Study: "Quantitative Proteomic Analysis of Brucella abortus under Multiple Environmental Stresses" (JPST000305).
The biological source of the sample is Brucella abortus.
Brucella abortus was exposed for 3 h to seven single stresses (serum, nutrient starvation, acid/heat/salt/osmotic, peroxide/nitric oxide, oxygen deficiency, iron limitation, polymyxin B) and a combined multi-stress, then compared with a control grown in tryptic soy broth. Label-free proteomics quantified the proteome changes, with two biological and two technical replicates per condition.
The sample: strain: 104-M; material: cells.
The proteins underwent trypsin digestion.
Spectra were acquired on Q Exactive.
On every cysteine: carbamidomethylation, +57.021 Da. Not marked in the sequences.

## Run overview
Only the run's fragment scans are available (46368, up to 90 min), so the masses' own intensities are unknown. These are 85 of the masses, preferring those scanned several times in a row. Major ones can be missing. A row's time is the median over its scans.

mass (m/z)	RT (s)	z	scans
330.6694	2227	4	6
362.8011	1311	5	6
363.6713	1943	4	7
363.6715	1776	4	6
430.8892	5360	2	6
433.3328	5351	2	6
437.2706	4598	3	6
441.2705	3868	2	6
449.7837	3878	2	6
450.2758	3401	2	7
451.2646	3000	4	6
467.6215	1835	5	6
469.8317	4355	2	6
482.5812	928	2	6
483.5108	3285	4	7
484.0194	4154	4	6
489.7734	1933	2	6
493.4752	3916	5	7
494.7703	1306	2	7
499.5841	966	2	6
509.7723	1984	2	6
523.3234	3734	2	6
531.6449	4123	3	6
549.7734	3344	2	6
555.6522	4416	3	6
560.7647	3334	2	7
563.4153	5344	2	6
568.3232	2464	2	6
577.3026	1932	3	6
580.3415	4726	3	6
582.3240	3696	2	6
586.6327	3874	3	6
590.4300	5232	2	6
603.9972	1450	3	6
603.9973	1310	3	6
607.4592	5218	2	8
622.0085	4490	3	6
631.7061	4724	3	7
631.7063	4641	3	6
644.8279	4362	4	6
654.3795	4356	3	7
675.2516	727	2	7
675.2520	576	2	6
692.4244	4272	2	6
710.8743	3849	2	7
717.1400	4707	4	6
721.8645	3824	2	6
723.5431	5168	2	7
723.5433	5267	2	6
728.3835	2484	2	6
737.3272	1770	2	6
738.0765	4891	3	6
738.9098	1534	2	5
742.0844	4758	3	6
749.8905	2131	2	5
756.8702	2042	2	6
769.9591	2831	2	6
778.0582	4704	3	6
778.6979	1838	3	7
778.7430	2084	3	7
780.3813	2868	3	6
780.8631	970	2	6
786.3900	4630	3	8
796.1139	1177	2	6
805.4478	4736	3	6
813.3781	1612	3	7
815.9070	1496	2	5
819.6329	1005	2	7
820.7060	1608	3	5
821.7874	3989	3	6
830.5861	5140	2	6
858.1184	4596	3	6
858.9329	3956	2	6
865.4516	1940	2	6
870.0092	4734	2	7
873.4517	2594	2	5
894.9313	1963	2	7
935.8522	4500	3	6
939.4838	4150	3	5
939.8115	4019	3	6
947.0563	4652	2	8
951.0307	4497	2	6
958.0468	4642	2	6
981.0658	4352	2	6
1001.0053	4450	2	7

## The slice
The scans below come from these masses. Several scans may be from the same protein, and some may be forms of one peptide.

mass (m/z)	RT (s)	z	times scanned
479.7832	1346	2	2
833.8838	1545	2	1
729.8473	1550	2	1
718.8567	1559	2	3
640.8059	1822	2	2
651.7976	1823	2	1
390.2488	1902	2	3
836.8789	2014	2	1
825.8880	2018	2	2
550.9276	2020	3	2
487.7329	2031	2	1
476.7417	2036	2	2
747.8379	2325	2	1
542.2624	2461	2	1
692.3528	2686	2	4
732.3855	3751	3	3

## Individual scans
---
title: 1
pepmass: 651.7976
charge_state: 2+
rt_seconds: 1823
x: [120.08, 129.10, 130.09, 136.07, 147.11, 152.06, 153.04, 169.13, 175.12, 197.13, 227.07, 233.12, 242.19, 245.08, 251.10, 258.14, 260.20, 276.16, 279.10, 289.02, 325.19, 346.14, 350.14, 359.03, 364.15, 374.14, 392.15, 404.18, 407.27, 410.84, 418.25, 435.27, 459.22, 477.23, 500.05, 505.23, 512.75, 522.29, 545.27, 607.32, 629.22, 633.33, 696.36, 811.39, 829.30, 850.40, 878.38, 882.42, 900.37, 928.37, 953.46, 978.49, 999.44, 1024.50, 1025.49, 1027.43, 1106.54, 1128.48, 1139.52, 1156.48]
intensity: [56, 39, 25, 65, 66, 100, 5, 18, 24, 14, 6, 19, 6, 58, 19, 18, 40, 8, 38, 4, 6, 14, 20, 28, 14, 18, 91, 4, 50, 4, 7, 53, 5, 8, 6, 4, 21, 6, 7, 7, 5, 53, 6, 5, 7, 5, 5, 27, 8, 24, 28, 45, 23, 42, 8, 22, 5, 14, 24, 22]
Proposed sequence: YDAAADEAVVEK and a sodium ion in place of a proton (+21.982 Da), position not fixed by the fragments (highly likely, 90%)
From: DUF2853 domain-containing protein (BruAb1_1395, Q57CA8)
Matched peaks:
129.10 y1-H2O
130.09 y1-NH3
136.07 Imm-Y
147.11 y1
251.10 a2
258.14 y2-H2O
276.16 y2
279.10 b2
350.14 b3
477.23 y9^2+
512.75 y10^2+
696.36 y6
811.39 y7
829.30 b8
882.42 y8
928.37 b9
953.46 y9
999.44 a10
1024.50 y10
1027.43 b10
1128.48 a11
1139.52 y11
1156.48 b11

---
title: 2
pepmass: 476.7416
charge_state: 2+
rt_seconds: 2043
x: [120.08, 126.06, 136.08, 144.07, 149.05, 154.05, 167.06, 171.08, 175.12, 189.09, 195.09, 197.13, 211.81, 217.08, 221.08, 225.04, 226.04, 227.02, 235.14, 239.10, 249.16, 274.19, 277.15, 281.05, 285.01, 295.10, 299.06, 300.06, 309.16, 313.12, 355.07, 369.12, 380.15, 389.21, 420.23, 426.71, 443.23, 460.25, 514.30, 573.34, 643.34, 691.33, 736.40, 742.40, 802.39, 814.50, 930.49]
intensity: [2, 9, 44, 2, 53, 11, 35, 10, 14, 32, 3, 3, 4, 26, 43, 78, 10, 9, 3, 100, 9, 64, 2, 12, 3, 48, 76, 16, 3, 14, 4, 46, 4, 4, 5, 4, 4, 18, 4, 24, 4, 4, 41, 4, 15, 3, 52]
Proposed sequence: SEYLADVR (almost certain, 99%)
From: DUF2853 domain-containing protein (BruAb1_1395, Q57CA8)
Matched peaks:
136.08 Imm-Y
175.12 y1
189.09 a2
217.08 b2
274.19 y2
380.15 b3
389.21 y3
443.23 y4-NH3
460.25 y4
573.34 y5
736.40 y6

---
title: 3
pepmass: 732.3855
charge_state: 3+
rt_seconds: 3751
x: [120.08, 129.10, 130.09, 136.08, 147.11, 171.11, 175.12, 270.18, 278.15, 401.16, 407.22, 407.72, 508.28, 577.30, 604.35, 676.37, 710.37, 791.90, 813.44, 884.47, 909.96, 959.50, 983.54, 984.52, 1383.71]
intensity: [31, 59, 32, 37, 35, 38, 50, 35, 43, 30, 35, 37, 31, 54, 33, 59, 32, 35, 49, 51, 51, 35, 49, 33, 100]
Proposed sequence: LGVEDVAKGDEVVAHVAEVMK (almost certain, 99%)
From: DUF2853 domain-containing protein (BruAb1_1395, Q57CA8)
Matched peaks:
129.10 y1-H2O
130.09 y1-NH3
147.11 y1
171.11 b2
270.18 b3
278.15 y2
407.22 y7^2+
577.30 y5
676.37 y6
813.44 y7
884.47 y8
909.96 b18^2+
959.50 b19^2+
983.54 y9
1383.71 y13

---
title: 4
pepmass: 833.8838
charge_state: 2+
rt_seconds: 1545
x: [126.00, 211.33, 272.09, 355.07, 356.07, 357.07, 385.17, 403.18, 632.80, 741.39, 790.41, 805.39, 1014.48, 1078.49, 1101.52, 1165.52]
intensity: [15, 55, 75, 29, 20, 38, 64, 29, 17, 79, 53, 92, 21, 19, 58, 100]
Proposed sequence: DSSLVSASDPEEM(ox)KR (highly likely, 90%)
From: DUF2853 domain-containing protein (BruAb1_1395, Q57CA8)
Matched peaks:
272.09 b3-H2O
385.17 b4-H2O
403.18 b4
632.80 y11^2+
805.39 y6
1014.48 y9-CH4SO
1078.49 y9
1101.52 y10-CH4SO
1165.52 y10

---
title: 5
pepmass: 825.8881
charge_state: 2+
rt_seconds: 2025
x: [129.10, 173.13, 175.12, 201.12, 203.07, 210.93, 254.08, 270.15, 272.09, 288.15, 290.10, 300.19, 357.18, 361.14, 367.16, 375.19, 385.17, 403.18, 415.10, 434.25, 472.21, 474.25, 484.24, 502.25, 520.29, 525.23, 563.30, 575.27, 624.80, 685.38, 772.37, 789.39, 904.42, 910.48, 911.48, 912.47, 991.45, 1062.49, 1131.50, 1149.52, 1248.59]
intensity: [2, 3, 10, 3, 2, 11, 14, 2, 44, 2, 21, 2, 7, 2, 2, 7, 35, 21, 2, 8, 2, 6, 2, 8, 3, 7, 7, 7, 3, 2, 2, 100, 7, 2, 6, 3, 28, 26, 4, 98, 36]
Against scan 4, this peptide measures about 15.99 Da lighter. Recurring here: that scan's b4. Moved by the same mass, divided by the ion's charge: scan 4's y6 to 789.39, y9 to 1062.49, y10 to 1149.52, y11^2+ to 624.80.
Proposed sequence: DSSLVSASDPEEMKR (almost certain, 99%)
From: DUF2853 domain-containing protein (BruAb1_1395, Q57CA8)
Matched peaks:
173.13 SL-CO internal
175.12 y1
201.12 SL internal
203.07 b2
272.09 b3-H2O
290.10 b3
300.19 SLV internal
361.14 SASD internal
375.19 a4
385.17 b4-H2O
403.18 b4
434.25 y3
474.25 a5
484.24 b5-H2O
502.25 b5
563.30 y4
575.27 y10^2+
624.80 y11^2+
772.37 y6-NH3
789.39 y6
904.42 y7
991.45 y8
1062.49 y9
1131.50 y10-H2O
1149.52 y10
1248.59 y11

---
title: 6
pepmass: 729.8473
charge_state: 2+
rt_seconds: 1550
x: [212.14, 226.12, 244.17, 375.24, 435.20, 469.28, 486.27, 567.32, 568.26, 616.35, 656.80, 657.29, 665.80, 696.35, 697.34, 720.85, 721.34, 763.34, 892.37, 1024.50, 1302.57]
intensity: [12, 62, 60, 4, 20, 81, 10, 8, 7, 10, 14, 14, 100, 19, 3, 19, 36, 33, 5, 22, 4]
Proposed sequence: RYDAAADEAVVEK plus a sodium ion in place of a proton (+21.982 Da), site not determined (about even, 40%)
From: DUF2853 domain-containing protein (BruAb1_1395, Q57CA8), if the peptide is right
Matched peaks:
435.20 b3
567.32 y5
656.80 b12^2+
696.35 y6
720.85 parent-H2O^2+
721.34 parent-NH3^2+
763.34 b7
892.37 b8
1024.50 y10
1302.57 y12

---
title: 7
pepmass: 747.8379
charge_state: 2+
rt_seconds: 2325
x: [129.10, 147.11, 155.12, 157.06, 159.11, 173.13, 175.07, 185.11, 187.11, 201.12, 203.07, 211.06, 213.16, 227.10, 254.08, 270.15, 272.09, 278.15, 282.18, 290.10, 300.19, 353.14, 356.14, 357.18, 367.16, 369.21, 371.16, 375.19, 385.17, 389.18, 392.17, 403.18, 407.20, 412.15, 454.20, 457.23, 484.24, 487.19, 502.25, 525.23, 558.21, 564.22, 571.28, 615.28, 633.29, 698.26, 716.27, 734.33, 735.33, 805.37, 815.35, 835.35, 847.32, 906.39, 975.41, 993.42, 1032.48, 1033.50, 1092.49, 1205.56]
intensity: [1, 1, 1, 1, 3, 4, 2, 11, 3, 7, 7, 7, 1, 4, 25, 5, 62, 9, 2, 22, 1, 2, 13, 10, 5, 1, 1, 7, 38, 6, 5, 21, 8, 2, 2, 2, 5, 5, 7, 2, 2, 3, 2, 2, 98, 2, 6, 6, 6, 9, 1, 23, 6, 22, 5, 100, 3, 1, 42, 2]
Compared with scan 5, the neutral mass is about 156.10 Da lighter. The peaks in common include scan 5's b2, b3, b4 and b5. Moved by the same mass: scan 5's y3 to 278.15 (y2 here), y4 to 407.20 (y3 here), y6 to 633.29 (y5 here), y8 to 835.35 (y7 here), y9 to 906.39 (y8 here).
Proposed sequence: DSSLVSASDPEEMK (almost certain, 99%)
From: DUF2853 domain-containing protein (BruAb1_1395, Q57CA8)
Matched peaks:
129.10 y1-H2O
147.11 y1
159.11 VS-CO internal
173.13 SL-CO internal
175.07 a2
187.11 VS internal
201.12 SL internal
203.07 b2
213.16 LV internal
227.10 PE internal
272.09 b3-H2O
278.15 y2
282.18 SLV-H2O internal
290.10 b3
300.19 SLV internal
356.14 PEE internal
371.16 ASDP internal
375.19 a4
385.17 b4-H2O
389.18 y3-H2O
403.18 b4
407.20 y3
484.24 b5-H2O
487.19 PEEM internal
502.25 b5
571.28 b6-H2O
633.29 y5
835.35 y7
906.39 y8
975.41 y9-H2O
993.42 y9
1092.49 y10
1205.56 y11

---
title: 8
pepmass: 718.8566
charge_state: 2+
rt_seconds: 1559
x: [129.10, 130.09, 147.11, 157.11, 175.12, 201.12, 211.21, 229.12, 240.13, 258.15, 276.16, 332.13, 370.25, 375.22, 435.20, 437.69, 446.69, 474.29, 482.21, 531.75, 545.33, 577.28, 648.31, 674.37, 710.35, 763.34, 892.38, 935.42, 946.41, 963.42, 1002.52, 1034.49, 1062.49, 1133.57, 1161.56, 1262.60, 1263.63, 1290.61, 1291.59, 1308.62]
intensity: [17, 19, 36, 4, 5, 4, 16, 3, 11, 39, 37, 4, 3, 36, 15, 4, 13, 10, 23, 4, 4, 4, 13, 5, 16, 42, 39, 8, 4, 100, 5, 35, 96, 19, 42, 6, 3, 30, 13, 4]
Relative to scan 1, the neutral mass is about 134.12 Da heavier. Shared peaks include scan 1's y1 and y2. Moved by the same mass: scan 1's b8 to 963.42 (b9 here), b9 to 1062.49 (b10 here), b10 to 1161.56 (b11 here), b11 to 1290.61 (b12 here).
Proposed sequence: RYDAAADEAVVEK (almost certain, 99%)
From: DUF2853 domain-containing protein (BruAb1_1395, Q57CA8)
Matched peaks:
129.10 y1-H2O
130.09 y1-NH3
147.11 y1
201.12 VE-CO internal
229.12 VE internal
258.15 y2-H2O
276.16 y2
375.22 y3
435.20 b3
437.69 b8-H2O^2+
446.69 b8^2+
474.29 y4
482.21 b9^2+
531.75 b10^2+
545.33 y5
577.28 b5
648.31 b6
674.37 y6
710.35 parent-NH3^2+
763.34 b7
892.38 b8
935.42 a9
963.42 b9
1002.52 y10
1034.49 a10
1062.49 b10
1133.57 a11
1161.56 b11
1262.60 y12-H2O
1290.61 b12

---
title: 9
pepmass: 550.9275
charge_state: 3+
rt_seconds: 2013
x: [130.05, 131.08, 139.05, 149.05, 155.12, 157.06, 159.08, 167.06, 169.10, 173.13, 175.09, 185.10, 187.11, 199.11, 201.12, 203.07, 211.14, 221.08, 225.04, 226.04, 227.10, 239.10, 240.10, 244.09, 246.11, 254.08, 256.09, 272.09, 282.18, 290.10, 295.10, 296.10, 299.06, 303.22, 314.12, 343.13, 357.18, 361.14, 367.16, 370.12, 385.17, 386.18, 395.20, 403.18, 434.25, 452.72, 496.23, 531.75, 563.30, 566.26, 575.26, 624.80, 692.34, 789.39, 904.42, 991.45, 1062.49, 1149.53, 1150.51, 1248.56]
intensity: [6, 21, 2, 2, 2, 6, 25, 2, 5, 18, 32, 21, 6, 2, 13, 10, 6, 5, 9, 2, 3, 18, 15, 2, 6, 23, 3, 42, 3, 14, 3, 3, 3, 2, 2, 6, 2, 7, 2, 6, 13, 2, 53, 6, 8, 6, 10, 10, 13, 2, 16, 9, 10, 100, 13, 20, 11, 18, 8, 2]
The same neutral mass as scan 5, in a different charge state and at about the same time. The peaks in common include scan 5's y4, y6, y7, y8, y9, y10, y10^2+ and y11^2+.
Proposed sequence: DSSLVSASDPEEMKR (almost certain, 99%)
From: DUF2853 domain-containing protein (BruAb1_1395, Q57CA8)
Matched peaks:
169.10 VS-H2O internal
173.13 SL-CO internal
187.11 VS internal
199.11 PE-CO internal
201.12 SL internal
203.07 b2
227.10 PE internal
246.11 SAS internal
272.09 b3-H2O
290.10 b3
303.22 y2
361.14 SASD internal
385.17 b4-H2O
395.20 y6^2+
403.18 b4
434.25 y3
452.72 y7^2+
496.23 y8^2+
531.75 y9^2+
563.30 y4
566.26 y10-H2O^2+
575.26 y10^2+
624.80 y11^2+
692.34 y5
789.39 y6
904.42 y7
991.45 y8
1062.49 y9
1149.53 y10

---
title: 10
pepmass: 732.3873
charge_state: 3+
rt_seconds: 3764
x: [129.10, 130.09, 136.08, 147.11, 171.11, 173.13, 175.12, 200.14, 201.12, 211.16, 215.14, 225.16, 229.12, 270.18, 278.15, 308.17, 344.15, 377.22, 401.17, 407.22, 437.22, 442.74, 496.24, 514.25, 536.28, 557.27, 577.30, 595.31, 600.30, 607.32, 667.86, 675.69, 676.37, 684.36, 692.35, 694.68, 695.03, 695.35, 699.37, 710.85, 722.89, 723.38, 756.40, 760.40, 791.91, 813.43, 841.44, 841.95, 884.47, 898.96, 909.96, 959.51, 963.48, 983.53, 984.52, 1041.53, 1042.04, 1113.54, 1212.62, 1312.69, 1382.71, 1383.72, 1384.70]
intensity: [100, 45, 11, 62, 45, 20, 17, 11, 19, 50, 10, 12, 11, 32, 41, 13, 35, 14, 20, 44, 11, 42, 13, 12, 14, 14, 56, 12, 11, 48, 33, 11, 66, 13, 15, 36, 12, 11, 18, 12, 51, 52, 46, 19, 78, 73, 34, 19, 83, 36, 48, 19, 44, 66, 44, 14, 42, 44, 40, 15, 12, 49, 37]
Same precursor as scan 3 and at about the same time. The peaks in common include scan 3's y2, y5, y6, y7, y7^2+, y8, y9 and y13.
Proposed sequence: LGVEDVAKGDEVVAHVAEVMK (almost certain, 99%)
From: DUF2853 domain-containing protein (BruAb1_1395, Q57CA8)
Matched peaks:
129.10 y1-H2O
130.09 y1-NH3
147.11 y1
171.11 b2
200.14 AK internal
201.12 VE-CO internal
229.12 VE internal
270.18 b3
278.15 y2
308.17 VAH internal
344.15 VED internal
377.22 y3
401.17 GVED internal
407.22 y7^2+
437.22 HVAE internal
442.74 y8^2+
496.24 b5-H2O
514.25 b5
557.27 b11^2+
577.30 y5
595.31 b6-H2O
675.69 y19^3+
676.37 y6
684.36 b7
692.35 y13^2+
756.40 y14^2+
760.40 b15^2+
791.91 y15^2+
813.43 y7
841.44 y16^2+
884.47 y8
898.96 y17^2+
909.96 b18^2+
959.51 b19^2+
963.48 y18^2+
983.53 y9
1041.53 y20^2+
1113.54 b11
1212.62 b12
1382.71 b14
1383.72 y13

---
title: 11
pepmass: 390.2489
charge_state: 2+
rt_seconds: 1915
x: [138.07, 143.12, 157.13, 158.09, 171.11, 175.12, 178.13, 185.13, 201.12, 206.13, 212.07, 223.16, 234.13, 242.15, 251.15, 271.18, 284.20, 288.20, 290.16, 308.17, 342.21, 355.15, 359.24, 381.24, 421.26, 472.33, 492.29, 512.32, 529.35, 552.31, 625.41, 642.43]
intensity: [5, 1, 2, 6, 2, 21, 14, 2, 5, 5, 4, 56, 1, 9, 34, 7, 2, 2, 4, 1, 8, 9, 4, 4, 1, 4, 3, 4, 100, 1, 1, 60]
Proposed sequence: HLGIALR (almost certain, 99%)
From: DUF2853 domain-containing protein (BruAb1_1395, Q57CA8)
Matched peaks:
143.12 LG-CO internal
157.13 IA-CO internal
158.09 y1-NH3
171.11 LG internal
175.12 y1
185.13 IA internal
223.16 a2
242.15 GIA internal
251.15 b2
271.18 y2-NH3
284.20 LGI internal
288.20 y2
290.16 b3-H2O
308.17 b3
342.21 y3-NH3
359.24 y3
381.24 parent-H2O^2+
421.26 b4
472.33 y4
492.29 b5
512.32 y5-NH3
529.35 y5
625.41 y6-NH3
642.43 y6

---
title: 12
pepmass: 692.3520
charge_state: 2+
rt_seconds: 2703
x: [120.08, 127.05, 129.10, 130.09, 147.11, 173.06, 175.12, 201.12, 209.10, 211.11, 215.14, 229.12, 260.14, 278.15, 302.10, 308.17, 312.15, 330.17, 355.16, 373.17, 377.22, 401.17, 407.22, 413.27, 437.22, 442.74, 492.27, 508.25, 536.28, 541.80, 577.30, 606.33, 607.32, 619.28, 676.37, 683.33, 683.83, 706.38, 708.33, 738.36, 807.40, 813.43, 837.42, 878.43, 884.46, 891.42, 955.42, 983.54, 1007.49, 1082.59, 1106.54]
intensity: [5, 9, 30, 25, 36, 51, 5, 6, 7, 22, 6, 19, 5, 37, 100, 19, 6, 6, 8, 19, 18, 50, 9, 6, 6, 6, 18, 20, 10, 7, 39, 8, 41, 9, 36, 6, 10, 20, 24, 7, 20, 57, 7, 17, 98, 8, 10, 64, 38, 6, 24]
Compared with scan 3, the neutral mass is about 811.45 Da lighter. Shared peaks include that scan's y1, y2, y5, y6, y7, y7^2+, y8 and y9.
Proposed sequence: GDEVVAHVAEVMK (almost certain, 99%)
From: DUF2853 domain-containing protein (BruAb1_1395, Q57CA8)
Matched peaks:
129.10 y1-H2O
130.09 y1-NH3
147.11 y1
173.06 b2
201.12 EV-CO internal
209.10 AH internal
229.12 EV internal
260.14 y2-H2O
278.15 y2
302.10 b3
308.17 VAH internal
373.17 a4
377.22 y3
401.17 b4
407.22 y7^2+
437.22 HVAE internal
442.74 y8^2+
492.27 y9^2+
541.80 y10^2+
577.30 y5
606.33 y11^2+
676.37 y6
683.33 parent-H2O^2+
683.83 parent-NH3^2+
708.33 b7
807.40 b8
813.43 y7
878.43 b9
884.46 y8
983.54 y9
1007.49 b10
1082.59 y10
1106.54 b11

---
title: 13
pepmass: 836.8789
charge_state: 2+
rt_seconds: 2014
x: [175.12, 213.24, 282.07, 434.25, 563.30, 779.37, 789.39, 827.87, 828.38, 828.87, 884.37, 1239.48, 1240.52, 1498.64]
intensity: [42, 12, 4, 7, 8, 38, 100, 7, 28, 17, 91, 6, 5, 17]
Proposed sequence: DSSLVSASDPEEMKR with a sodium ion in place of a proton (+21.982 Da) (unlocalised) (about even, 40%)
From: DUF2853 domain-containing protein (BruAb1_1395, Q57CA8), if the peptide is right
Matched peaks:
175.12 y1
434.25 y3
563.30 y4
789.39 y6
827.87 parent-H2O^2+
884.37 b9
1498.64 b14

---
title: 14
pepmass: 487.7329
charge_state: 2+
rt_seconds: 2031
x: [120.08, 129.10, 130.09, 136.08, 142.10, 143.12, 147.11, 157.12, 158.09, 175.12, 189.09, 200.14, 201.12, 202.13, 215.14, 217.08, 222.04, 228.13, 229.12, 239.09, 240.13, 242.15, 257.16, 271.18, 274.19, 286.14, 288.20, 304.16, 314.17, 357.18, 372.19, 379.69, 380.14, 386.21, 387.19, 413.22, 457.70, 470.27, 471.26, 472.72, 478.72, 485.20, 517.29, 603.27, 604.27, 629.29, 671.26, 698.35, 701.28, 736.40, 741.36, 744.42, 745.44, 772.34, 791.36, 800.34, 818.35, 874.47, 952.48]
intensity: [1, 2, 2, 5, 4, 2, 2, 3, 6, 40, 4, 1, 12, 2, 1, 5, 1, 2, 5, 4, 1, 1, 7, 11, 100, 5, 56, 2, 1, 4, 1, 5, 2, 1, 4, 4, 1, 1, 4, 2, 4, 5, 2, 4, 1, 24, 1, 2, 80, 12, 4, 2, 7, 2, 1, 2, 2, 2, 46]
Against scan 2, the neutral mass is about 21.98 Da heavier. Shared peaks include that scan's b2, b3, y1 and y2.
Proposed sequence: SEYLADVR, carrying a sodium ion in place of a proton (+21.982 Da) at an undetermined site (more likely than not, 80%)
From: DUF2853 domain-containing protein (BruAb1_1395, Q57CA8), if the peptide is right
Matched peaks:
136.08 Imm-Y
158.09 y1-NH3
175.12 y1
189.09 a2
217.08 b2
257.16 y2-NH3
274.19 y2
379.69 y6^2+
380.14 b3
485.20 YLAD(na) internal
701.28 b6
741.36 y6-NH3
800.34 b7

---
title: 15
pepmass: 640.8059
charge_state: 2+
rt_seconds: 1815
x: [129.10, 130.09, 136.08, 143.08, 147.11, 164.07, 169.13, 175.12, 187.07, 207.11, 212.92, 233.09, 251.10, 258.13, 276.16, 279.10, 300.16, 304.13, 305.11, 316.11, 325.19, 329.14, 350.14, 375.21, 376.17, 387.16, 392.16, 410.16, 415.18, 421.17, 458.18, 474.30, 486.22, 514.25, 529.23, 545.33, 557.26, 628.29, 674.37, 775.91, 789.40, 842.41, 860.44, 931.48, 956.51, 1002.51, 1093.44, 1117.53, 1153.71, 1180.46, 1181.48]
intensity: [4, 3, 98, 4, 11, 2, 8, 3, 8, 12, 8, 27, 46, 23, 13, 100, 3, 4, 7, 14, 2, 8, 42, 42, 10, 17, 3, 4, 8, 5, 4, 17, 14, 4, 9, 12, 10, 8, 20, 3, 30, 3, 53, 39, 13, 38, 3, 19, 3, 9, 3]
Against scan 1, this peptide measures about 21.98 Da lighter. Shared peaks include that scan's b2, b3, y1 and y2. Moved by the same mass: that scan's y6 to 674.37, y7 to 789.40, y8 to 860.44, y9 to 931.48, y10 to 1002.51.
Proposed sequence: YDAAADEAVVEK (almost certain, 99%)
From: DUF2853 domain-containing protein (BruAb1_1395, Q57CA8)
Matched peaks:
129.10 y1-H2O
130.09 y1-NH3
136.08 Imm-Y
143.08 AA internal
147.11 y1
187.07 DA internal
251.10 a2
276.16 y2
279.10 b2
300.16 EAV internal
316.11 ADE internal
329.14 DAAA internal
350.14 b3
415.18 DEAV internal
421.17 b4
474.30 y4
545.33 y5
674.37 y6
789.40 y7
860.44 y8
931.48 y9
1002.51 y10
1117.53 y11

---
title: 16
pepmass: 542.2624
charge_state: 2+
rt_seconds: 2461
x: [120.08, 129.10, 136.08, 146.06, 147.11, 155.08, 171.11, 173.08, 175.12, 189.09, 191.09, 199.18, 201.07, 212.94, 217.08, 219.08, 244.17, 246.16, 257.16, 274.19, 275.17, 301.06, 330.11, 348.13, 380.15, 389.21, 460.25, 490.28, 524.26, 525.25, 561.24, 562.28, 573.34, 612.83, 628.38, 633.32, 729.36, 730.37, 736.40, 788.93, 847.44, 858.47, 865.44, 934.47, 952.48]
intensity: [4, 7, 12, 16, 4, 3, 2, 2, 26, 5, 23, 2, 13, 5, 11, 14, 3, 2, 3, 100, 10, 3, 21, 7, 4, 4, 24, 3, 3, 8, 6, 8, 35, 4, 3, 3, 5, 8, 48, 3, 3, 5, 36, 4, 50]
Relative to scan 2, the neutral mass is about 131.04 Da heavier. The peaks in common include scan 2's y1, y2, y3, y4, y5 and y6. Shifted by that mass: scan 2's b2 to 348.13 (b3 here).
Proposed sequence: MSEYLADVR (almost certain, 99%)
From: DUF2853 domain-containing protein (BruAb1_1395, Q57CA8)
Matched peaks:
136.08 Imm-Y
175.12 y1
189.09 SE-CO internal
191.09 a2
201.07 b2-H2O
217.08 SE internal
219.08 b2
257.16 y2-NH3
274.19 y2
330.11 b3-H2O
348.13 b3
380.15 SEY internal
389.21 y3
460.25 y4
573.34 y5
736.40 y6
847.44 y7-H2O
865.44 y7
934.47 y8-H2O
952.48 y8

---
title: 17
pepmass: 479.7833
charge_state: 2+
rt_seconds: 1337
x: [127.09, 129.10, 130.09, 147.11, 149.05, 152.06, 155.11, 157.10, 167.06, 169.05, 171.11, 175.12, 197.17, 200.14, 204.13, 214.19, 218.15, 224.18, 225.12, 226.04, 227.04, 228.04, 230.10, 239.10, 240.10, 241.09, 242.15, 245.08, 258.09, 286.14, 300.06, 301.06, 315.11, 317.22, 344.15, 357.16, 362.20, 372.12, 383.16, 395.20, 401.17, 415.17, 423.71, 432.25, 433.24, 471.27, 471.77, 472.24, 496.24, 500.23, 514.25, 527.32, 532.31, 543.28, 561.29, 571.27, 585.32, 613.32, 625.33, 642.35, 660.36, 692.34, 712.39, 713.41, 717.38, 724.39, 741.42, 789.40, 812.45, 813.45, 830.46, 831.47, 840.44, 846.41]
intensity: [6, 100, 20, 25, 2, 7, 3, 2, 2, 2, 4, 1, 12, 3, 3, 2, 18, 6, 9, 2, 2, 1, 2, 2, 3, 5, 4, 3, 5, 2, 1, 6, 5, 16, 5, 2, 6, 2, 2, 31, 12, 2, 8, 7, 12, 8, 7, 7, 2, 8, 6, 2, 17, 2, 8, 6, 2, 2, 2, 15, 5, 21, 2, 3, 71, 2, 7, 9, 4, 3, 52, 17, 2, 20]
Proposed sequence: KLGVEDVAK (almost certain, 99%)
From: DUF2853 domain-containing protein (BruAb1_1395, Q57CA8)
Matched peaks:
129.10 y1-H2O
147.11 y1
200.14 y2-H2O
214.19 a2
218.15 y2
224.18 b2-H2O
286.14 GVE internal
317.22 y3
344.15 VED internal
362.20 b7-H2O^2+
401.17 GVED internal
432.25 y4
471.27 parent-NH3^2+
527.32 b5
543.28 y5-H2O
561.29 y5
625.33 b6-NH3
642.35 b6
660.36 y6
717.38 y7
724.39 b7-NH3
741.42 b7
812.45 b8
813.45 y8-NH3
Probable second peptide in the scan: IGPCVAGTGK/2 at m/z 480.25, with b2 171.11, y2 204.13, y5 433.24, y6 532.31, y7 692.34, y8 789.40, y9 846.41

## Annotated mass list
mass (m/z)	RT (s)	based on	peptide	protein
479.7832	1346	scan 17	KLGVEDVAK	DUF2853 domain-containing protein (Q57CA8)
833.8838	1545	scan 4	DSSLVSASDPEEM(ox)KR	DUF2853 domain-containing protein (Q57CA8)
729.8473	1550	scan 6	RYDAAADEAVVEK, carrying a sodium ion in place of a proton (+21.982 Da) at an undetermined site (only a guess)	DUF2853 domain-containing protein (Q57CA8), if the peptide is right
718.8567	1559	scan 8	RYDAAADEAVVEK	DUF2853 domain-containing protein (Q57CA8)
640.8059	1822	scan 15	YDAAADEAVVEK	DUF2853 domain-containing protein (Q57CA8)
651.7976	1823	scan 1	YDAAADEAVVEK with a sodium ion in place of a proton (+21.982 Da); the site is not settled	DUF2853 domain-containing protein (Q57CA8)
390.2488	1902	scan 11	HLGIALR	DUF2853 domain-containing protein (Q57CA8)
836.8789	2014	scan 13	DSSLVSASDPEEMKR with a sodium ion in place of a proton (+21.982 Da); the site is not settled (only a guess)	DUF2853 domain-containing protein (Q57CA8), if the peptide is right
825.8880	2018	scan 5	DSSLVSASDPEEMKR	DUF2853 domain-containing protein (Q57CA8)
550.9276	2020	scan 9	DSSLVSASDPEEMKR	DUF2853 domain-containing protein (Q57CA8)
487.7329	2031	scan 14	SEYLADVR with a sodium ion in place of a proton (+21.982 Da); the site is not settled (uncertain)	DUF2853 domain-containing protein (Q57CA8), if the peptide is right
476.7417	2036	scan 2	SEYLADVR	DUF2853 domain-containing protein (Q57CA8)
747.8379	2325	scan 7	DSSLVSASDPEEMK	DUF2853 domain-containing protein (Q57CA8)
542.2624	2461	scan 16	MSEYLADVR	DUF2853 domain-containing protein (Q57CA8)
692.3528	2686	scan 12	GDEVVAHVAEVMK	DUF2853 domain-containing protein (Q57CA8)
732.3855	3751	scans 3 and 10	LGVEDVAKGDEVVAHVAEVMK	DUF2853 domain-containing protein (Q57CA8)

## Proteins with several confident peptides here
- Scans 1, 2, 3, 4, 5, 7, 8, 9, 10, 11, 12, 15, 16 and 17: 10 peptides of DUF2853 domain-containing protein (BruAb1_1395, Q57CA8). These scans cover residues 1-22, 26-32, 35-49 and 58-79 of its 103 residues. Scans 6, 13 and 14 may belong here too.